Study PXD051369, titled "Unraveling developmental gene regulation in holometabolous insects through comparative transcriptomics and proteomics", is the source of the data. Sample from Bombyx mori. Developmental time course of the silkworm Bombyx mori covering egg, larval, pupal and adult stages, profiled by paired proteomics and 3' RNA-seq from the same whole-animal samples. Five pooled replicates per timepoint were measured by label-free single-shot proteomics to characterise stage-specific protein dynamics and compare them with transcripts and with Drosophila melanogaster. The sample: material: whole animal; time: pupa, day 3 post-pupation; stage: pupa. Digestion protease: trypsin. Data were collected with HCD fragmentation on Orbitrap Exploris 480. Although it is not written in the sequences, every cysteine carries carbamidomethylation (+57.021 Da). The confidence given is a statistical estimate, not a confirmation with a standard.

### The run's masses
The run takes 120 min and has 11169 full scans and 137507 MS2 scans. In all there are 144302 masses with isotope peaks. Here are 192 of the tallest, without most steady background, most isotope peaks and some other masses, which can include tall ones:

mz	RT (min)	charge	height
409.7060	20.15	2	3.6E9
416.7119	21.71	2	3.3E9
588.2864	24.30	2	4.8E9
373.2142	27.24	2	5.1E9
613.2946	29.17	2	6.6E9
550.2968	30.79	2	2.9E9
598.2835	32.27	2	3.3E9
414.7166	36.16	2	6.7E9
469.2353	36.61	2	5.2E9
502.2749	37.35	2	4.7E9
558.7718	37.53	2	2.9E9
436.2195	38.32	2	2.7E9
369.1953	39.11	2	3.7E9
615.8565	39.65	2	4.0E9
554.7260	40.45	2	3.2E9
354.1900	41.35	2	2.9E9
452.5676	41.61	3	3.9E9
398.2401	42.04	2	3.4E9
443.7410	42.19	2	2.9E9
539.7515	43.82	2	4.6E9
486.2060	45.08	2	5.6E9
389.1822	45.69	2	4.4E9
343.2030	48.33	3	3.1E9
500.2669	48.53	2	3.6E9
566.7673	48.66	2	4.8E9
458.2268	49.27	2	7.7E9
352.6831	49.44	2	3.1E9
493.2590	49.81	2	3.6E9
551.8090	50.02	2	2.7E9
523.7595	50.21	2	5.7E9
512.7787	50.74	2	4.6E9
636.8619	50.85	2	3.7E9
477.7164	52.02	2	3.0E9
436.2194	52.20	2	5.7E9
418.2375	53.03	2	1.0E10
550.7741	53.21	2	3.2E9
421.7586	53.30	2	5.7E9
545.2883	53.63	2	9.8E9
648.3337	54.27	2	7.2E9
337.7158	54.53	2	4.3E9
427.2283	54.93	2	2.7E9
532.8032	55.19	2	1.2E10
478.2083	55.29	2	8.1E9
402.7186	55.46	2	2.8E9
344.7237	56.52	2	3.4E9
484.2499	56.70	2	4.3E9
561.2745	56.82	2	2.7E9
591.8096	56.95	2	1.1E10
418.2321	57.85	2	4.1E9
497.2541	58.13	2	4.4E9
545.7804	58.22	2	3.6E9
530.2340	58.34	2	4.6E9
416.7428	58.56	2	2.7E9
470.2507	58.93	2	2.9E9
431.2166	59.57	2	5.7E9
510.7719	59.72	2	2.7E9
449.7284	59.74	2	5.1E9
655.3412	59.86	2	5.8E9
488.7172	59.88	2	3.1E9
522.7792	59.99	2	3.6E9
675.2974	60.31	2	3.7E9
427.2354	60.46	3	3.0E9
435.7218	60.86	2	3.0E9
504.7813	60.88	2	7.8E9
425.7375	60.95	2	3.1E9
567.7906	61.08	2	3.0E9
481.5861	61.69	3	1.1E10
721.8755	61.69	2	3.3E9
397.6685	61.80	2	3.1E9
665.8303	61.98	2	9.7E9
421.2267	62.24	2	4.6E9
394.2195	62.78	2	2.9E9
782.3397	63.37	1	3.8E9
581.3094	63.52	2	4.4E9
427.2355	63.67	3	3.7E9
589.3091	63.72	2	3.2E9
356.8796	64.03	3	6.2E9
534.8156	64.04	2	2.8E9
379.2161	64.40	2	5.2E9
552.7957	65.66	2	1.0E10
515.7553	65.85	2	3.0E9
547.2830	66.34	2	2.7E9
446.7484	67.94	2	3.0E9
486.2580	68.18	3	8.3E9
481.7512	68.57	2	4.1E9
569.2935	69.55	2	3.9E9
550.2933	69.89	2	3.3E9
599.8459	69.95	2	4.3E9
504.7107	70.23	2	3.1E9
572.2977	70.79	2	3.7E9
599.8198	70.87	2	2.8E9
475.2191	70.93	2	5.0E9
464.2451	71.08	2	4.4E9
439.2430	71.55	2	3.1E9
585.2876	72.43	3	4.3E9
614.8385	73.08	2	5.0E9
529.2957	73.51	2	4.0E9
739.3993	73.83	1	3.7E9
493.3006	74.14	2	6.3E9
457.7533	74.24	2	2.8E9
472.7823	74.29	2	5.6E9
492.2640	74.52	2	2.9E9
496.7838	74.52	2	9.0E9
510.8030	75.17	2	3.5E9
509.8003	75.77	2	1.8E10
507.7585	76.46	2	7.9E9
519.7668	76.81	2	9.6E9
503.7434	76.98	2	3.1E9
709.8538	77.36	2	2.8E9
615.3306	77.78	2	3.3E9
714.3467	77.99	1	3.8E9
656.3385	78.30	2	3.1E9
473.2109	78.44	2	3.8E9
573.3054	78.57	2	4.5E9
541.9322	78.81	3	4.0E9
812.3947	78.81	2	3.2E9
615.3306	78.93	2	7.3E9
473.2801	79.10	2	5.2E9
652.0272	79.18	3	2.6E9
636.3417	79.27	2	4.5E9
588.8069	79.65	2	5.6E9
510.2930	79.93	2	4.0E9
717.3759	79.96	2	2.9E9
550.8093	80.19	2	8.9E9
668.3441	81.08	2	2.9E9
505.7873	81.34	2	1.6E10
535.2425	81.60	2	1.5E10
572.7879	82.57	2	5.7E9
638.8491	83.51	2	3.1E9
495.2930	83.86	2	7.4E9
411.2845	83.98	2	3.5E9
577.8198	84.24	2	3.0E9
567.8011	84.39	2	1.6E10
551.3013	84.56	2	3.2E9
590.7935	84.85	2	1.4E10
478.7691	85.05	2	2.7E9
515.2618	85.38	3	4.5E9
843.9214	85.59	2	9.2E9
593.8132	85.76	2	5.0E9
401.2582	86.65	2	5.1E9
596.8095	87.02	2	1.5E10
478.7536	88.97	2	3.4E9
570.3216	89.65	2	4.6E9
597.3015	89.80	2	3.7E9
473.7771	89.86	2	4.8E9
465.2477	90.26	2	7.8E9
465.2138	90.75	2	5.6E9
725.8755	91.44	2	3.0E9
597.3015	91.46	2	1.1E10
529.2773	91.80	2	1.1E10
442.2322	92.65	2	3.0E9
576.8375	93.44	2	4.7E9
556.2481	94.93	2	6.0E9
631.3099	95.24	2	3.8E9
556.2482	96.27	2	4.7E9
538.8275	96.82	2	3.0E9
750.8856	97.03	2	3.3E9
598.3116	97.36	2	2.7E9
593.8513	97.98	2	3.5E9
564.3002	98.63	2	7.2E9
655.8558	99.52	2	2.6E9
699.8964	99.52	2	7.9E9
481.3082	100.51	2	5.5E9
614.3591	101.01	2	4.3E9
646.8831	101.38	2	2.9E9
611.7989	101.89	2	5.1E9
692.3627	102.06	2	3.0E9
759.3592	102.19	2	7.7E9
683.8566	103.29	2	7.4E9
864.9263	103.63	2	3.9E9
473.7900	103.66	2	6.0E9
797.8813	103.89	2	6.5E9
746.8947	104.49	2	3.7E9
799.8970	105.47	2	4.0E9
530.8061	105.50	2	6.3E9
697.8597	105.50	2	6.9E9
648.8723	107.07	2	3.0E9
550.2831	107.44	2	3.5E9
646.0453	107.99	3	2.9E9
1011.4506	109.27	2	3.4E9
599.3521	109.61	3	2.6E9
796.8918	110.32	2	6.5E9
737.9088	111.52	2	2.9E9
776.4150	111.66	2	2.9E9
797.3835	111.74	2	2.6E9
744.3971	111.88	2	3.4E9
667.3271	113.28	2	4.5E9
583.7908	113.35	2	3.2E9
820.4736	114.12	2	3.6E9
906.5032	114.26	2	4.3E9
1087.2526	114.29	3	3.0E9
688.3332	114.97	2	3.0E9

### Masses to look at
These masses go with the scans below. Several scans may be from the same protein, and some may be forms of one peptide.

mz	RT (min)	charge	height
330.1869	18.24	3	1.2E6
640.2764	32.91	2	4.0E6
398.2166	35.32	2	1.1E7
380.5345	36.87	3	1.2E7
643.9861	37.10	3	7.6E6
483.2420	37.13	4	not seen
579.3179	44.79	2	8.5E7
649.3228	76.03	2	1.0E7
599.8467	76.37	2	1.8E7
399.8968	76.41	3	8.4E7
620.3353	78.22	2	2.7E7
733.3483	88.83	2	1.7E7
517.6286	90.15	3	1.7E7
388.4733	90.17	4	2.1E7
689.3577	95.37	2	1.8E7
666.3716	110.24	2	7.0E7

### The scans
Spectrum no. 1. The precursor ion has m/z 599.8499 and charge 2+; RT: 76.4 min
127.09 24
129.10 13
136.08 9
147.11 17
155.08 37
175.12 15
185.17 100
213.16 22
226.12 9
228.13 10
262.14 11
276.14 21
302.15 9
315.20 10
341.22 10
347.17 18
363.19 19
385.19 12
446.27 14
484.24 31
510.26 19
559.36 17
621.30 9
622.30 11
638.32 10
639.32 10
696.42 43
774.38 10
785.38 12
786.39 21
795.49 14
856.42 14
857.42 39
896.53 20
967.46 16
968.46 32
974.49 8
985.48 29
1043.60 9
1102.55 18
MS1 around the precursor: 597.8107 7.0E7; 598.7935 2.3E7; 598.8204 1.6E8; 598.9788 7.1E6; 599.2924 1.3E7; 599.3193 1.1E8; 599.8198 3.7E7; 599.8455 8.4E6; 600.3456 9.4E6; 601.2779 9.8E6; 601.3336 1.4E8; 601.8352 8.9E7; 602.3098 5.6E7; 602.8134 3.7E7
Proposed sequence: GPFTVHITGLR via the M+1 peak
Confidence: very likely
Source protein: Apolipoprotein of lipid transfer particle-III (101743813, S0BC33)
Identified fragments:
175.12: y1
446.27: y4
559.36: y5
696.42: y6
795.49: y7
896.53: y8
1043.60: y9
155.08: b2
302.15: b3
639.32: b6
385.19: b4-H2O
127.09: a2

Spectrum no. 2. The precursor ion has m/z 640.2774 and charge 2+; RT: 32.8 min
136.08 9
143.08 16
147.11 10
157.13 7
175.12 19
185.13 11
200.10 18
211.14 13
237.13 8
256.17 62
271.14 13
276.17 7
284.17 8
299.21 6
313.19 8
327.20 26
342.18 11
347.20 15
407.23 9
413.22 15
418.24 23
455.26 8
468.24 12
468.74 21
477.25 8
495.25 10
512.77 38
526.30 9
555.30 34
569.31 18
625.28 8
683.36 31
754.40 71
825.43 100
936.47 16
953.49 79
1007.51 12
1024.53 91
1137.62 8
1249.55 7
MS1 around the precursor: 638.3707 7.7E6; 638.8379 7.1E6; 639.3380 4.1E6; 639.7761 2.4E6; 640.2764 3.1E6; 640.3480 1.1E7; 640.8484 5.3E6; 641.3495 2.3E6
Proposed sequence: unknown
Seems to contain ions of: AAIAQAAQHAATR [z=2] - b2 143.08, y1 175.12, b3 256.17, y2 276.17, b4 327.20, y3 347.20, y4 418.24, b5 455.26, b6 526.30, y5 555.30, y6 683.36, y7 754.40, y8 825.43, y9 953.49, y10 1024.53, y11 1137.62

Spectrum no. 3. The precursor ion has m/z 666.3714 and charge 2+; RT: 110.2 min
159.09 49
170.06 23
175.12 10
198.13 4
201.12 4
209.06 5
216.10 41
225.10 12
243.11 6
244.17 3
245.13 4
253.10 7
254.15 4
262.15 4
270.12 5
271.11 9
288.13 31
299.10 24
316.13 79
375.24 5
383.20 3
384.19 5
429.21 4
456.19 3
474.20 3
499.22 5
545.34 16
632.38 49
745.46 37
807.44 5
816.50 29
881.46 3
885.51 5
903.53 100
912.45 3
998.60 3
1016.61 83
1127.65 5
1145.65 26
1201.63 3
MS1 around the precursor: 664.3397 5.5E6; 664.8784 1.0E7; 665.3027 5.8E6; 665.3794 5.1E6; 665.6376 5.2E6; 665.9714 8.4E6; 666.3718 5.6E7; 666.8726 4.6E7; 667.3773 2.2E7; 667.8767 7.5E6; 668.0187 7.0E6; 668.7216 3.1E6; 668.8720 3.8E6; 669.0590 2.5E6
Proposed sequence: WEISAISGLLSR
Confidence: near certain
Source protein: Apolipoprotein of lipid transfer particle-III (101743813, S0BC33)
Identified fragments:
175.12: y1
262.15: y2
375.24: y3
545.34: y5
632.38: y6
745.46: y7
816.50: y8
903.53: y9
1016.61: y10
1145.65: y11
316.13: b2
429.21: b3
245.13: y2-NH3
885.51: y9-H2O
998.60: y10-H2O
1127.65: y11-H2O
288.13: a2
201.12: int. IS
159.09: imm W

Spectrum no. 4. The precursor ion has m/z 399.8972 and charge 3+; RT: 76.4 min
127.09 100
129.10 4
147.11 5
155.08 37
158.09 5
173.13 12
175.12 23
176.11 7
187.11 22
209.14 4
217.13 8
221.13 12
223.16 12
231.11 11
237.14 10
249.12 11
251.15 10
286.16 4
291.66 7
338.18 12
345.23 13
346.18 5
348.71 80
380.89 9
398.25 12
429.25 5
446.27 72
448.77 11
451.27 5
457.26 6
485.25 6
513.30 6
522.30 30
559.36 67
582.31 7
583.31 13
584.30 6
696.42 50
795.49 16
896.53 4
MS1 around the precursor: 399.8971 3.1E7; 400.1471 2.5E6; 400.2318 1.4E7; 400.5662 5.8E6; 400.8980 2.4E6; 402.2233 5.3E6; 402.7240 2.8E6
Proposed sequence: GPFTVHITGLR
Confidence: near certain
Source protein: Apolipoprotein of lipid transfer particle-III (101743813, S0BC33)
Identified fragments:
175.12: y1
345.23: y3
446.27: y4
559.36: y5
696.42: y6
348.71: y6(2+)
795.49: y7
398.25: y7(2+)
896.53: y8
448.77: y8(2+)
522.30: y9(2+)
380.89: y10(3+)
155.08: b2
158.09: y1-NH3
513.30: y9-H2O(2+)
127.09: a2
209.14: int. VH-CO
221.13: int. FT-CO
223.16: int. HI-CO
231.11: int. FT-H2O
237.14: int. VH
249.12: int. FT
251.15: int. HI
338.18: int. TVH
346.18: int. PFT
451.27: int. TVHI
485.25: int. FTVH
582.31: int. PFTVH

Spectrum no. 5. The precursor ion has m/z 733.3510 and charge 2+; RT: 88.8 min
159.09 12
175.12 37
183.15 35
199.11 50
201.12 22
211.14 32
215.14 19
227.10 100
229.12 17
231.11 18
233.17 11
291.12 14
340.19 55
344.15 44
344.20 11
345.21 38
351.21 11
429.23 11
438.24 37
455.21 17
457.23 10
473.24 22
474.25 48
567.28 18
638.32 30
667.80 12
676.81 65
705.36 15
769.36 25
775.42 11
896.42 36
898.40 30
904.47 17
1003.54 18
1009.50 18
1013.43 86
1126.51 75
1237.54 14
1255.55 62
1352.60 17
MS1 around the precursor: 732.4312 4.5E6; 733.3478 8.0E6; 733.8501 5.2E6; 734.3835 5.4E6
Proposed sequence: LPEIDEMAESGFK
Confidence: near certain
Source protein: Apolipoprotein of lipid transfer particle-III (101743813, S0BC33)
Identified fragments:
351.21: y3
438.24: y4
567.28: y5
638.32: y6
769.36: y7
898.40: y8
1013.43: y9
1126.51: y10
1255.55: y11
1352.60: y12
676.81: y12(2+)
211.14: b2
340.19: b3
1237.54: y11-H2O
667.80: y12-H2O(2+)
183.15: a2
199.11: int. PE-CO
227.10: int. PE

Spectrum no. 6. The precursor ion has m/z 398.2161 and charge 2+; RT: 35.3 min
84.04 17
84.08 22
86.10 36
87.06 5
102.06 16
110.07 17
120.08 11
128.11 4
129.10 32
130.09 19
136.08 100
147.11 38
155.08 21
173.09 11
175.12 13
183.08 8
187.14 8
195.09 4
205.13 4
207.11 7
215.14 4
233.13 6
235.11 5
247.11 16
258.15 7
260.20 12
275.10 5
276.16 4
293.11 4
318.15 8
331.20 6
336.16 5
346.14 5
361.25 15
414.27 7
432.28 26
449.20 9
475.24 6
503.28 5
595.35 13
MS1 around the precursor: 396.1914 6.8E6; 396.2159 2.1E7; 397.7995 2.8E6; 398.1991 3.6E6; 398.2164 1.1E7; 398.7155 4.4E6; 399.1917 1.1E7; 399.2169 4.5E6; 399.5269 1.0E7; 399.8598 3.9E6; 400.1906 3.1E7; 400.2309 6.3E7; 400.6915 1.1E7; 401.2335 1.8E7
Proposed sequence: EAYATIK
Confidence: near certain
Source protein: Apolipoprotein of lipid transfer particle-III (101743813, S0BC33)
Identified fragments:
147.11: y1
260.20: y2
361.25: y3
432.28: y4
595.35: y5
129.10: y1-H2O
130.09: y1-NH3
414.27: y4-H2O
183.08: b2-H2O
346.14: b3-H2O
102.06: a1
173.09: a2
336.16: a3
187.14: int. TI-CO
207.11: int. AY-CO
215.14: int. TI
235.11: int. AY
84.04: imm E-H2O
84.08: imm K-NH3
86.10: imm L/I
136.08: imm Y

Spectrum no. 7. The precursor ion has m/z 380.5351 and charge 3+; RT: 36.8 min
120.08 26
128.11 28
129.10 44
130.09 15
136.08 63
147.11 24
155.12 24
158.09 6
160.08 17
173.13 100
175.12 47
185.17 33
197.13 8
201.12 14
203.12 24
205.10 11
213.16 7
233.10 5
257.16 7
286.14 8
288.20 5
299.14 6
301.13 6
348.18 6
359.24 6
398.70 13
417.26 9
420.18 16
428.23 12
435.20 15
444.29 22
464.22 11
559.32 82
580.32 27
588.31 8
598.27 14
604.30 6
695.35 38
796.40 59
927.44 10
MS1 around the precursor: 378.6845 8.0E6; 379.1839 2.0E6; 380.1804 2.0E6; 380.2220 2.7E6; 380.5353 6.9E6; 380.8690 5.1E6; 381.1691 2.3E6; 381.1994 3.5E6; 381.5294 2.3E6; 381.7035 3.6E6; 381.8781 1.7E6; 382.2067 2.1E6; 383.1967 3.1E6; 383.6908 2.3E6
Proposed sequence: IVMTDYNKR
Confidence: near certain
Source protein: Piwi-like protein Siwi (Siwi, A8D8P8)
Identified fragments:
175.12: y1
417.26: y3
580.32: y4
695.35: y5
348.18: y5(2+)
796.40: y6
398.70: y6(2+)
927.44: y7
464.22: y7(2+)
213.16: b2
158.09: y1-NH3
185.17: a2
136.08: imm Y

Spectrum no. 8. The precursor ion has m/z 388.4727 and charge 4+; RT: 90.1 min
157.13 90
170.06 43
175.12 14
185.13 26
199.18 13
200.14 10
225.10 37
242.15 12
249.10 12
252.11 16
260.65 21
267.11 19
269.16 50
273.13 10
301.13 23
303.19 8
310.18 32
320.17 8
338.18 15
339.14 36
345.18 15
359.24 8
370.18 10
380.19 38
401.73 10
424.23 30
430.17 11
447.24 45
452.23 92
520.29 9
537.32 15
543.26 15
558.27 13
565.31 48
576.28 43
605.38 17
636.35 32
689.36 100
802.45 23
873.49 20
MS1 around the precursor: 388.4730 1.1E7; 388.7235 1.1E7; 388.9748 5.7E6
Proposed sequence: LSHNILAILEHYK
Confidence: near certain
Source protein: Apolipoprotein of lipid transfer particle-III (101743813, S0BC33)
Identified fragments:
310.18: y2
447.24: y3
576.28: y4
689.36: y5
345.18: y5(2+)
802.45: y6
401.73: y6(2+)
873.49: y7
338.18: b3
452.23: b4
565.31: b5
558.27: y4-H2O
320.17: b3-H2O
424.23: a4
537.32: a5
157.13: int. LA-CO
185.13: int. LA
225.10: int. SH
249.10: int. EH-H2O
252.11: int. HN
267.11: int. EH
273.13: int. HY-CO
301.13: int. HY
339.14: int. SHN
380.19: int. LEH
430.17: int. EHY
543.26: int. LEHY

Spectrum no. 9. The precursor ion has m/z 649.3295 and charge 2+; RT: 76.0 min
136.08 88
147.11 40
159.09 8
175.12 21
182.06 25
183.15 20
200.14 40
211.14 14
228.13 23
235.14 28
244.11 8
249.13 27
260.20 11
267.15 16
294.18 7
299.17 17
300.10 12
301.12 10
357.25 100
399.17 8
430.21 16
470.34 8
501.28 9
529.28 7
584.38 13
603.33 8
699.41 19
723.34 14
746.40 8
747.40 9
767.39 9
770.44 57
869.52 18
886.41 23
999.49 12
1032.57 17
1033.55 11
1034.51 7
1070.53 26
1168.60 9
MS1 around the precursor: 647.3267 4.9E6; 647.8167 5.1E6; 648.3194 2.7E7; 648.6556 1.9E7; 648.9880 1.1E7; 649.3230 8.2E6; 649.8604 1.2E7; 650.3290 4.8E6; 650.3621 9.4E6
Proposed sequence: NIALYGTNEFR
Confidence: near certain
Source protein: Apolipoprotein of lipid transfer particle-III (101743813, S0BC33)
Identified fragments:
175.12: y1
723.34: y6
886.41: y7
999.49: y8
1070.53: y9
228.13: b2
299.17: b3
200.14: a2
136.08: imm Y

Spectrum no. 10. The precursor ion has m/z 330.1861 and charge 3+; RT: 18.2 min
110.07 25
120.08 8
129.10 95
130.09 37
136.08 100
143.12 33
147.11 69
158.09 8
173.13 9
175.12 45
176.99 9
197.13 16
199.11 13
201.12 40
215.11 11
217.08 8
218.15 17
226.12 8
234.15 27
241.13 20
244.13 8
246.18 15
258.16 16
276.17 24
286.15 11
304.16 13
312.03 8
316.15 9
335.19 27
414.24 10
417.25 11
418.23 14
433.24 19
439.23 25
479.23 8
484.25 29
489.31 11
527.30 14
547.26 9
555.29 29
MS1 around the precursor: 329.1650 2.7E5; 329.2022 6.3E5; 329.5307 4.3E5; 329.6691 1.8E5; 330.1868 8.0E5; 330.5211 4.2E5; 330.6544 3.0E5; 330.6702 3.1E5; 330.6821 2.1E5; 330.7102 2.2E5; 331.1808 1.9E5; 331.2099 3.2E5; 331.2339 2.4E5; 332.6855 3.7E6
Proposed sequence: TRPEAVTSK
Confidence: near certain
Source protein: Piwi-like protein Siwi (Siwi, A8D8P8)
Identified fragments:
147.11: y1
234.15: y2
335.19: y3
258.16: b2
484.25: b4
555.29: b5
129.10: y1-H2O
130.09: y1-NH3
241.13: b2-NH3
527.30: a5

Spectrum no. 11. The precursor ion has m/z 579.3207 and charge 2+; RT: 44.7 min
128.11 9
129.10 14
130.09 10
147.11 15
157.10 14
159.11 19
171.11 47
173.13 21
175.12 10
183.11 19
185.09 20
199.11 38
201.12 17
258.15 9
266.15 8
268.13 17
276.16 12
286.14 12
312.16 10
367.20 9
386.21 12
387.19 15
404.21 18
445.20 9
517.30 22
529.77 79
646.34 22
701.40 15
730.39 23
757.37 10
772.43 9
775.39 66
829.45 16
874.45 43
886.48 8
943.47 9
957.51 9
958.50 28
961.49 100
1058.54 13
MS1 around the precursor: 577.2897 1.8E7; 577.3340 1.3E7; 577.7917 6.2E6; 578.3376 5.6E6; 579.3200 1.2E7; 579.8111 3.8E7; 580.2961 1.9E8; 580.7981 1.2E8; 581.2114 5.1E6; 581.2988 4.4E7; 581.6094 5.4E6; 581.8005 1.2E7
Proposed sequence: VTANAGLQVER
Confidence: near certain
Source protein: Apolipoprotein of lipid transfer particle-III (101743813, S0BC33)
Identified fragments:
175.12: y1
701.40: y6
772.43: y7
886.48: y8
957.51: y9
1058.54: y10
201.12: b2
386.21: b4
183.11: b2-H2O
173.13: a2
Probably co-isolated: TPSVEEIQEK [z=2] - y1 147.11, b2 199.11, y2 276.16, b3 286.14, y3 404.21, y4 517.30, y5 646.34, y6 775.39, y7 874.45, y8 961.49

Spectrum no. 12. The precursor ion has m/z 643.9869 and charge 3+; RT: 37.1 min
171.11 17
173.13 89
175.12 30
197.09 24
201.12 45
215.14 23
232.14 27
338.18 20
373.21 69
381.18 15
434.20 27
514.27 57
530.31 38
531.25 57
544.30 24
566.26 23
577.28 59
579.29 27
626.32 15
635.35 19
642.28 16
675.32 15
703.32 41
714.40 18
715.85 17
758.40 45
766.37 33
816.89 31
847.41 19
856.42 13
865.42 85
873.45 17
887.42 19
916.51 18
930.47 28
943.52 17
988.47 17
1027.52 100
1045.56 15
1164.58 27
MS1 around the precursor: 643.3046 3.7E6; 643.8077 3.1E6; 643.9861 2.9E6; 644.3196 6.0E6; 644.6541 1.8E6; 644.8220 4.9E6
Proposed sequence: VTPTTHEHPGDIDVQQR
Confidence: near certain
Source protein: Piwi-like protein Siwi (Siwi, A8D8P8)
Identified fragments:
175.12: y1
530.31: y4
873.45: y7
930.47: y8
1027.52: y9
514.27: y9(2+)
1164.58: y10
715.85: y12(2+)
816.89: y14(2+)
865.42: y15(2+)
577.28: y15(3+)
201.12: b2
766.37: b7
856.42: y7-NH3
173.13: a2
566.26: int. PTTHE
703.32: int. PTTHEH

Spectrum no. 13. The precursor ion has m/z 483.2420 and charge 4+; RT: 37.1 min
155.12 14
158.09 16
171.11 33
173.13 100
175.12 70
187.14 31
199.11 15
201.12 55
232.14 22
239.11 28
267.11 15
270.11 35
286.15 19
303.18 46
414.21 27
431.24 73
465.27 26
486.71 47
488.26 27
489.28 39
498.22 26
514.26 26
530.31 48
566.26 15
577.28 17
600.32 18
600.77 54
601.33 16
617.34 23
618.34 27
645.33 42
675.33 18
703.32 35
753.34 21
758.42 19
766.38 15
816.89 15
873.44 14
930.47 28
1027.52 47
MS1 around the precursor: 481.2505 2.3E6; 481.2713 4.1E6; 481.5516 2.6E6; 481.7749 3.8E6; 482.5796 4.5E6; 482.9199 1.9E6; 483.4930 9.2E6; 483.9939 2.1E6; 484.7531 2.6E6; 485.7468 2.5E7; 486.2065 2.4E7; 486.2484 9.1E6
The same neutral mass as scan 12, in a different charge state and at about the same time. The peaks in common include that scan's y1, y4, y7, y8, y9, y9(2+), y14(2+) and y15(3+).
Proposed sequence: VTPTTHEHPGDIDVQQR
Confidence: near certain
Source protein: Piwi-like protein Siwi (Siwi, A8D8P8)
Identified fragments:
175.12: y1
303.18: y2
431.24: y3
530.31: y4
645.33: y5
758.42: y6
873.44: y7
930.47: y8
1027.52: y9
514.26: y9(2+)
816.89: y14(2+)
577.28: y15(3+)
201.12: b2
766.38: b7
158.09: y1-NH3
286.15: y2-NH3
414.21: y3-NH3
173.13: a2
171.11: int. TP-CO
199.11: int. TP
239.11: int. TH
267.11: int. HE
270.11: int. PGD
498.22: int. PGDID
566.26: int. PTTHE
703.32: int. PTTHEH

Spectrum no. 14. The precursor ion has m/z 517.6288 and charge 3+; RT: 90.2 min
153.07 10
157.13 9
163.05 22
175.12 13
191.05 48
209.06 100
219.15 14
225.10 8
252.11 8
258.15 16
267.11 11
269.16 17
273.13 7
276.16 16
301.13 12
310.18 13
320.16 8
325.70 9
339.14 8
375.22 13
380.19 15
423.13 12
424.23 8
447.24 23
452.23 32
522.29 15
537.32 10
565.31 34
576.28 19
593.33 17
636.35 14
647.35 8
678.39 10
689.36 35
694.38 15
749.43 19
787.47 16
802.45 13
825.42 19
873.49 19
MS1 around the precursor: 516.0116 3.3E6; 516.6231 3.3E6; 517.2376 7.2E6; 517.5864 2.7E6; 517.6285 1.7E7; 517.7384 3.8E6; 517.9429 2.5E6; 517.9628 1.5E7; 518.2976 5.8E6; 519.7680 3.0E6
Same neutral mass as scan 8, at another charge and at about the same time. Shared peaks include that scan's b4, b5, y2, y3, y4, y5, y6 and y7.
Proposed sequence: LSHNILAILEHYK
Confidence: near certain
Source protein: Apolipoprotein of lipid transfer particle-III (101743813, S0BC33)
Identified fragments:
310.18: y2
447.24: y3
576.28: y4
689.36: y5
802.45: y6
873.49: y7
452.23: b4
565.31: b5
678.39: b6
749.43: b7
694.38: b12-NH3(2+)
424.23: a4
537.32: a5
339.14: int. SHN
380.19: int. LEH

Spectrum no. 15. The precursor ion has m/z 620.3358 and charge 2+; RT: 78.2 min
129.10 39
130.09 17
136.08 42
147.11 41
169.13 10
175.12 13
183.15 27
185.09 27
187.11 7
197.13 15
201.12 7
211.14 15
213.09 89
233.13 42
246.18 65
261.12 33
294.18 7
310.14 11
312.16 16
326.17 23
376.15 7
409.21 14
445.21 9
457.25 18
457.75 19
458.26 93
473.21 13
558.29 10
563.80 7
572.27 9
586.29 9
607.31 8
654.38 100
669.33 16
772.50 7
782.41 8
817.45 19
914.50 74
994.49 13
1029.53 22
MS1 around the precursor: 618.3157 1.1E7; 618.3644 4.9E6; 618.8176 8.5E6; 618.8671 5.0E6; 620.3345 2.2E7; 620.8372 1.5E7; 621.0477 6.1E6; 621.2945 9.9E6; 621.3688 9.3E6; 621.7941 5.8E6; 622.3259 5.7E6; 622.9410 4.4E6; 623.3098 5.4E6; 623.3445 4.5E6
Proposed sequence: LPDPYPVPDVK
Confidence: near certain
Source protein: Apolipoprotein of lipid transfer particle-III (101743813, S0BC33)
Identified fragments:
147.11: y1
246.18: y2
458.26: y4
654.38: y6
817.45: y7
914.50: y8
457.75: y8(2+)
1029.53: y9
563.80: y10(2+)
211.14: b2
326.17: b3
586.29: b5
782.41: b7
994.49: b9
129.10: y1-H2O
130.09: y1-NH3
183.15: a2
558.29: a5
169.13: int. PV-CO
185.09: int. PD-CO
197.13: int. PV
213.09: int. PD
233.13: int. PY-CO
261.12: int. PY
294.18: int. PVP
310.14: int. PDP
312.16: int. VPD
376.15: int. DPY
409.21: int. PVPD
457.25: int. PYPV
473.21: int. PDPY
669.33: int. PDPYPV
136.08: imm Y

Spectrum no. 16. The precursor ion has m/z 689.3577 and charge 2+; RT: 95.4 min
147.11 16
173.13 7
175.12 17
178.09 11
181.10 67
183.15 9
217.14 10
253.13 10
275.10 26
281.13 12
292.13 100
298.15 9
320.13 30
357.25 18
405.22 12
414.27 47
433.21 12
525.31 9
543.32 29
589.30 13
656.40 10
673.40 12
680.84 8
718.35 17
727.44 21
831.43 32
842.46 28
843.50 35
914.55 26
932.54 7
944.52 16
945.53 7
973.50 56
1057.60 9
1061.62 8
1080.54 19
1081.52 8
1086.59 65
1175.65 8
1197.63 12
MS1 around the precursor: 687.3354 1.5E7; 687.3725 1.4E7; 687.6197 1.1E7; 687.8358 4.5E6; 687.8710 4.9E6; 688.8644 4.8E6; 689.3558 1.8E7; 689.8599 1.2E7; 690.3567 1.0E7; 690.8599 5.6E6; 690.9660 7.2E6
Proposed sequence: YQIMDAIEGPLK
Confidence: near certain
Source protein: Apolipoprotein of lipid transfer particle-III (101743813, S0BC33)
Identified fragments:
147.11: y1
357.25: y3
414.27: y4
543.32: y5
656.40: y6
727.44: y7
842.46: y8
973.50: y9
1086.59: y10
292.13: b2
405.22: b3
525.31: y5-H2O
1197.63: y11-NH3
275.10: b2-NH3

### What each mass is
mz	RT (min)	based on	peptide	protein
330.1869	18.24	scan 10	TRPEAVTSK	Siwi
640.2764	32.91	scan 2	unknown	-
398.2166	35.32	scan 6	EAYATIK	Apolipoprotein of lipid transfer particle-III (S0BC33)
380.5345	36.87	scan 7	IVMTDYNKR	Siwi
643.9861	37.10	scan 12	VTPTTHEHPGDIDVQQR	Siwi
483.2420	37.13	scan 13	VTPTTHEHPGDIDVQQR	Siwi
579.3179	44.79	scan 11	VTANAGLQVER	Apolipoprotein of lipid transfer particle-III (S0BC33)
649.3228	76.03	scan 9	NIALYGTNEFR	Apolipoprotein of lipid transfer particle-III (S0BC33)
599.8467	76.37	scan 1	GPFTVHITGLR via the M+1 peak	Apolipoprotein of lipid transfer particle-III (S0BC33)
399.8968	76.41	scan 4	GPFTVHITGLR	Apolipoprotein of lipid transfer particle-III (S0BC33)
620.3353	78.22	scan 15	LPDPYPVPDVK	Apolipoprotein of lipid transfer particle-III (S0BC33)
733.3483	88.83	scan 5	LPEIDEMAESGFK	Apolipoprotein of lipid transfer particle-III (S0BC33)
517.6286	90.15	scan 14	LSHNILAILEHYK	Apolipoprotein of lipid transfer particle-III (S0BC33)
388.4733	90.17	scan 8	LSHNILAILEHYK	Apolipoprotein of lipid transfer particle-III (S0BC33)
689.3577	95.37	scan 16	YQIMDAIEGPLK	Apolipoprotein of lipid transfer particle-III (S0BC33)
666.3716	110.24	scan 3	WEISAISGLLSR	Apolipoprotein of lipid transfer particle-III (S0BC33)

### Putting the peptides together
- Scans 1, 3, 4, 5, 6, 8, 9, 11, 14, 15 and 16: 9 peptides of Apolipoprotein of lipid transfer particle-III (101743813, S0BC33). These scans cover residues 39-51, 63-73, 85-95, 134-155, 205-211, 312-323, 389-400 and 420-432 of its 456 residues.
- Scans 7, 10, 12 and 13: 3 peptides of Piwi-like protein Siwi (Siwi, A8D8P8). These scans cover residues 78-94, 135-143 and 345-353 of its 899 residues.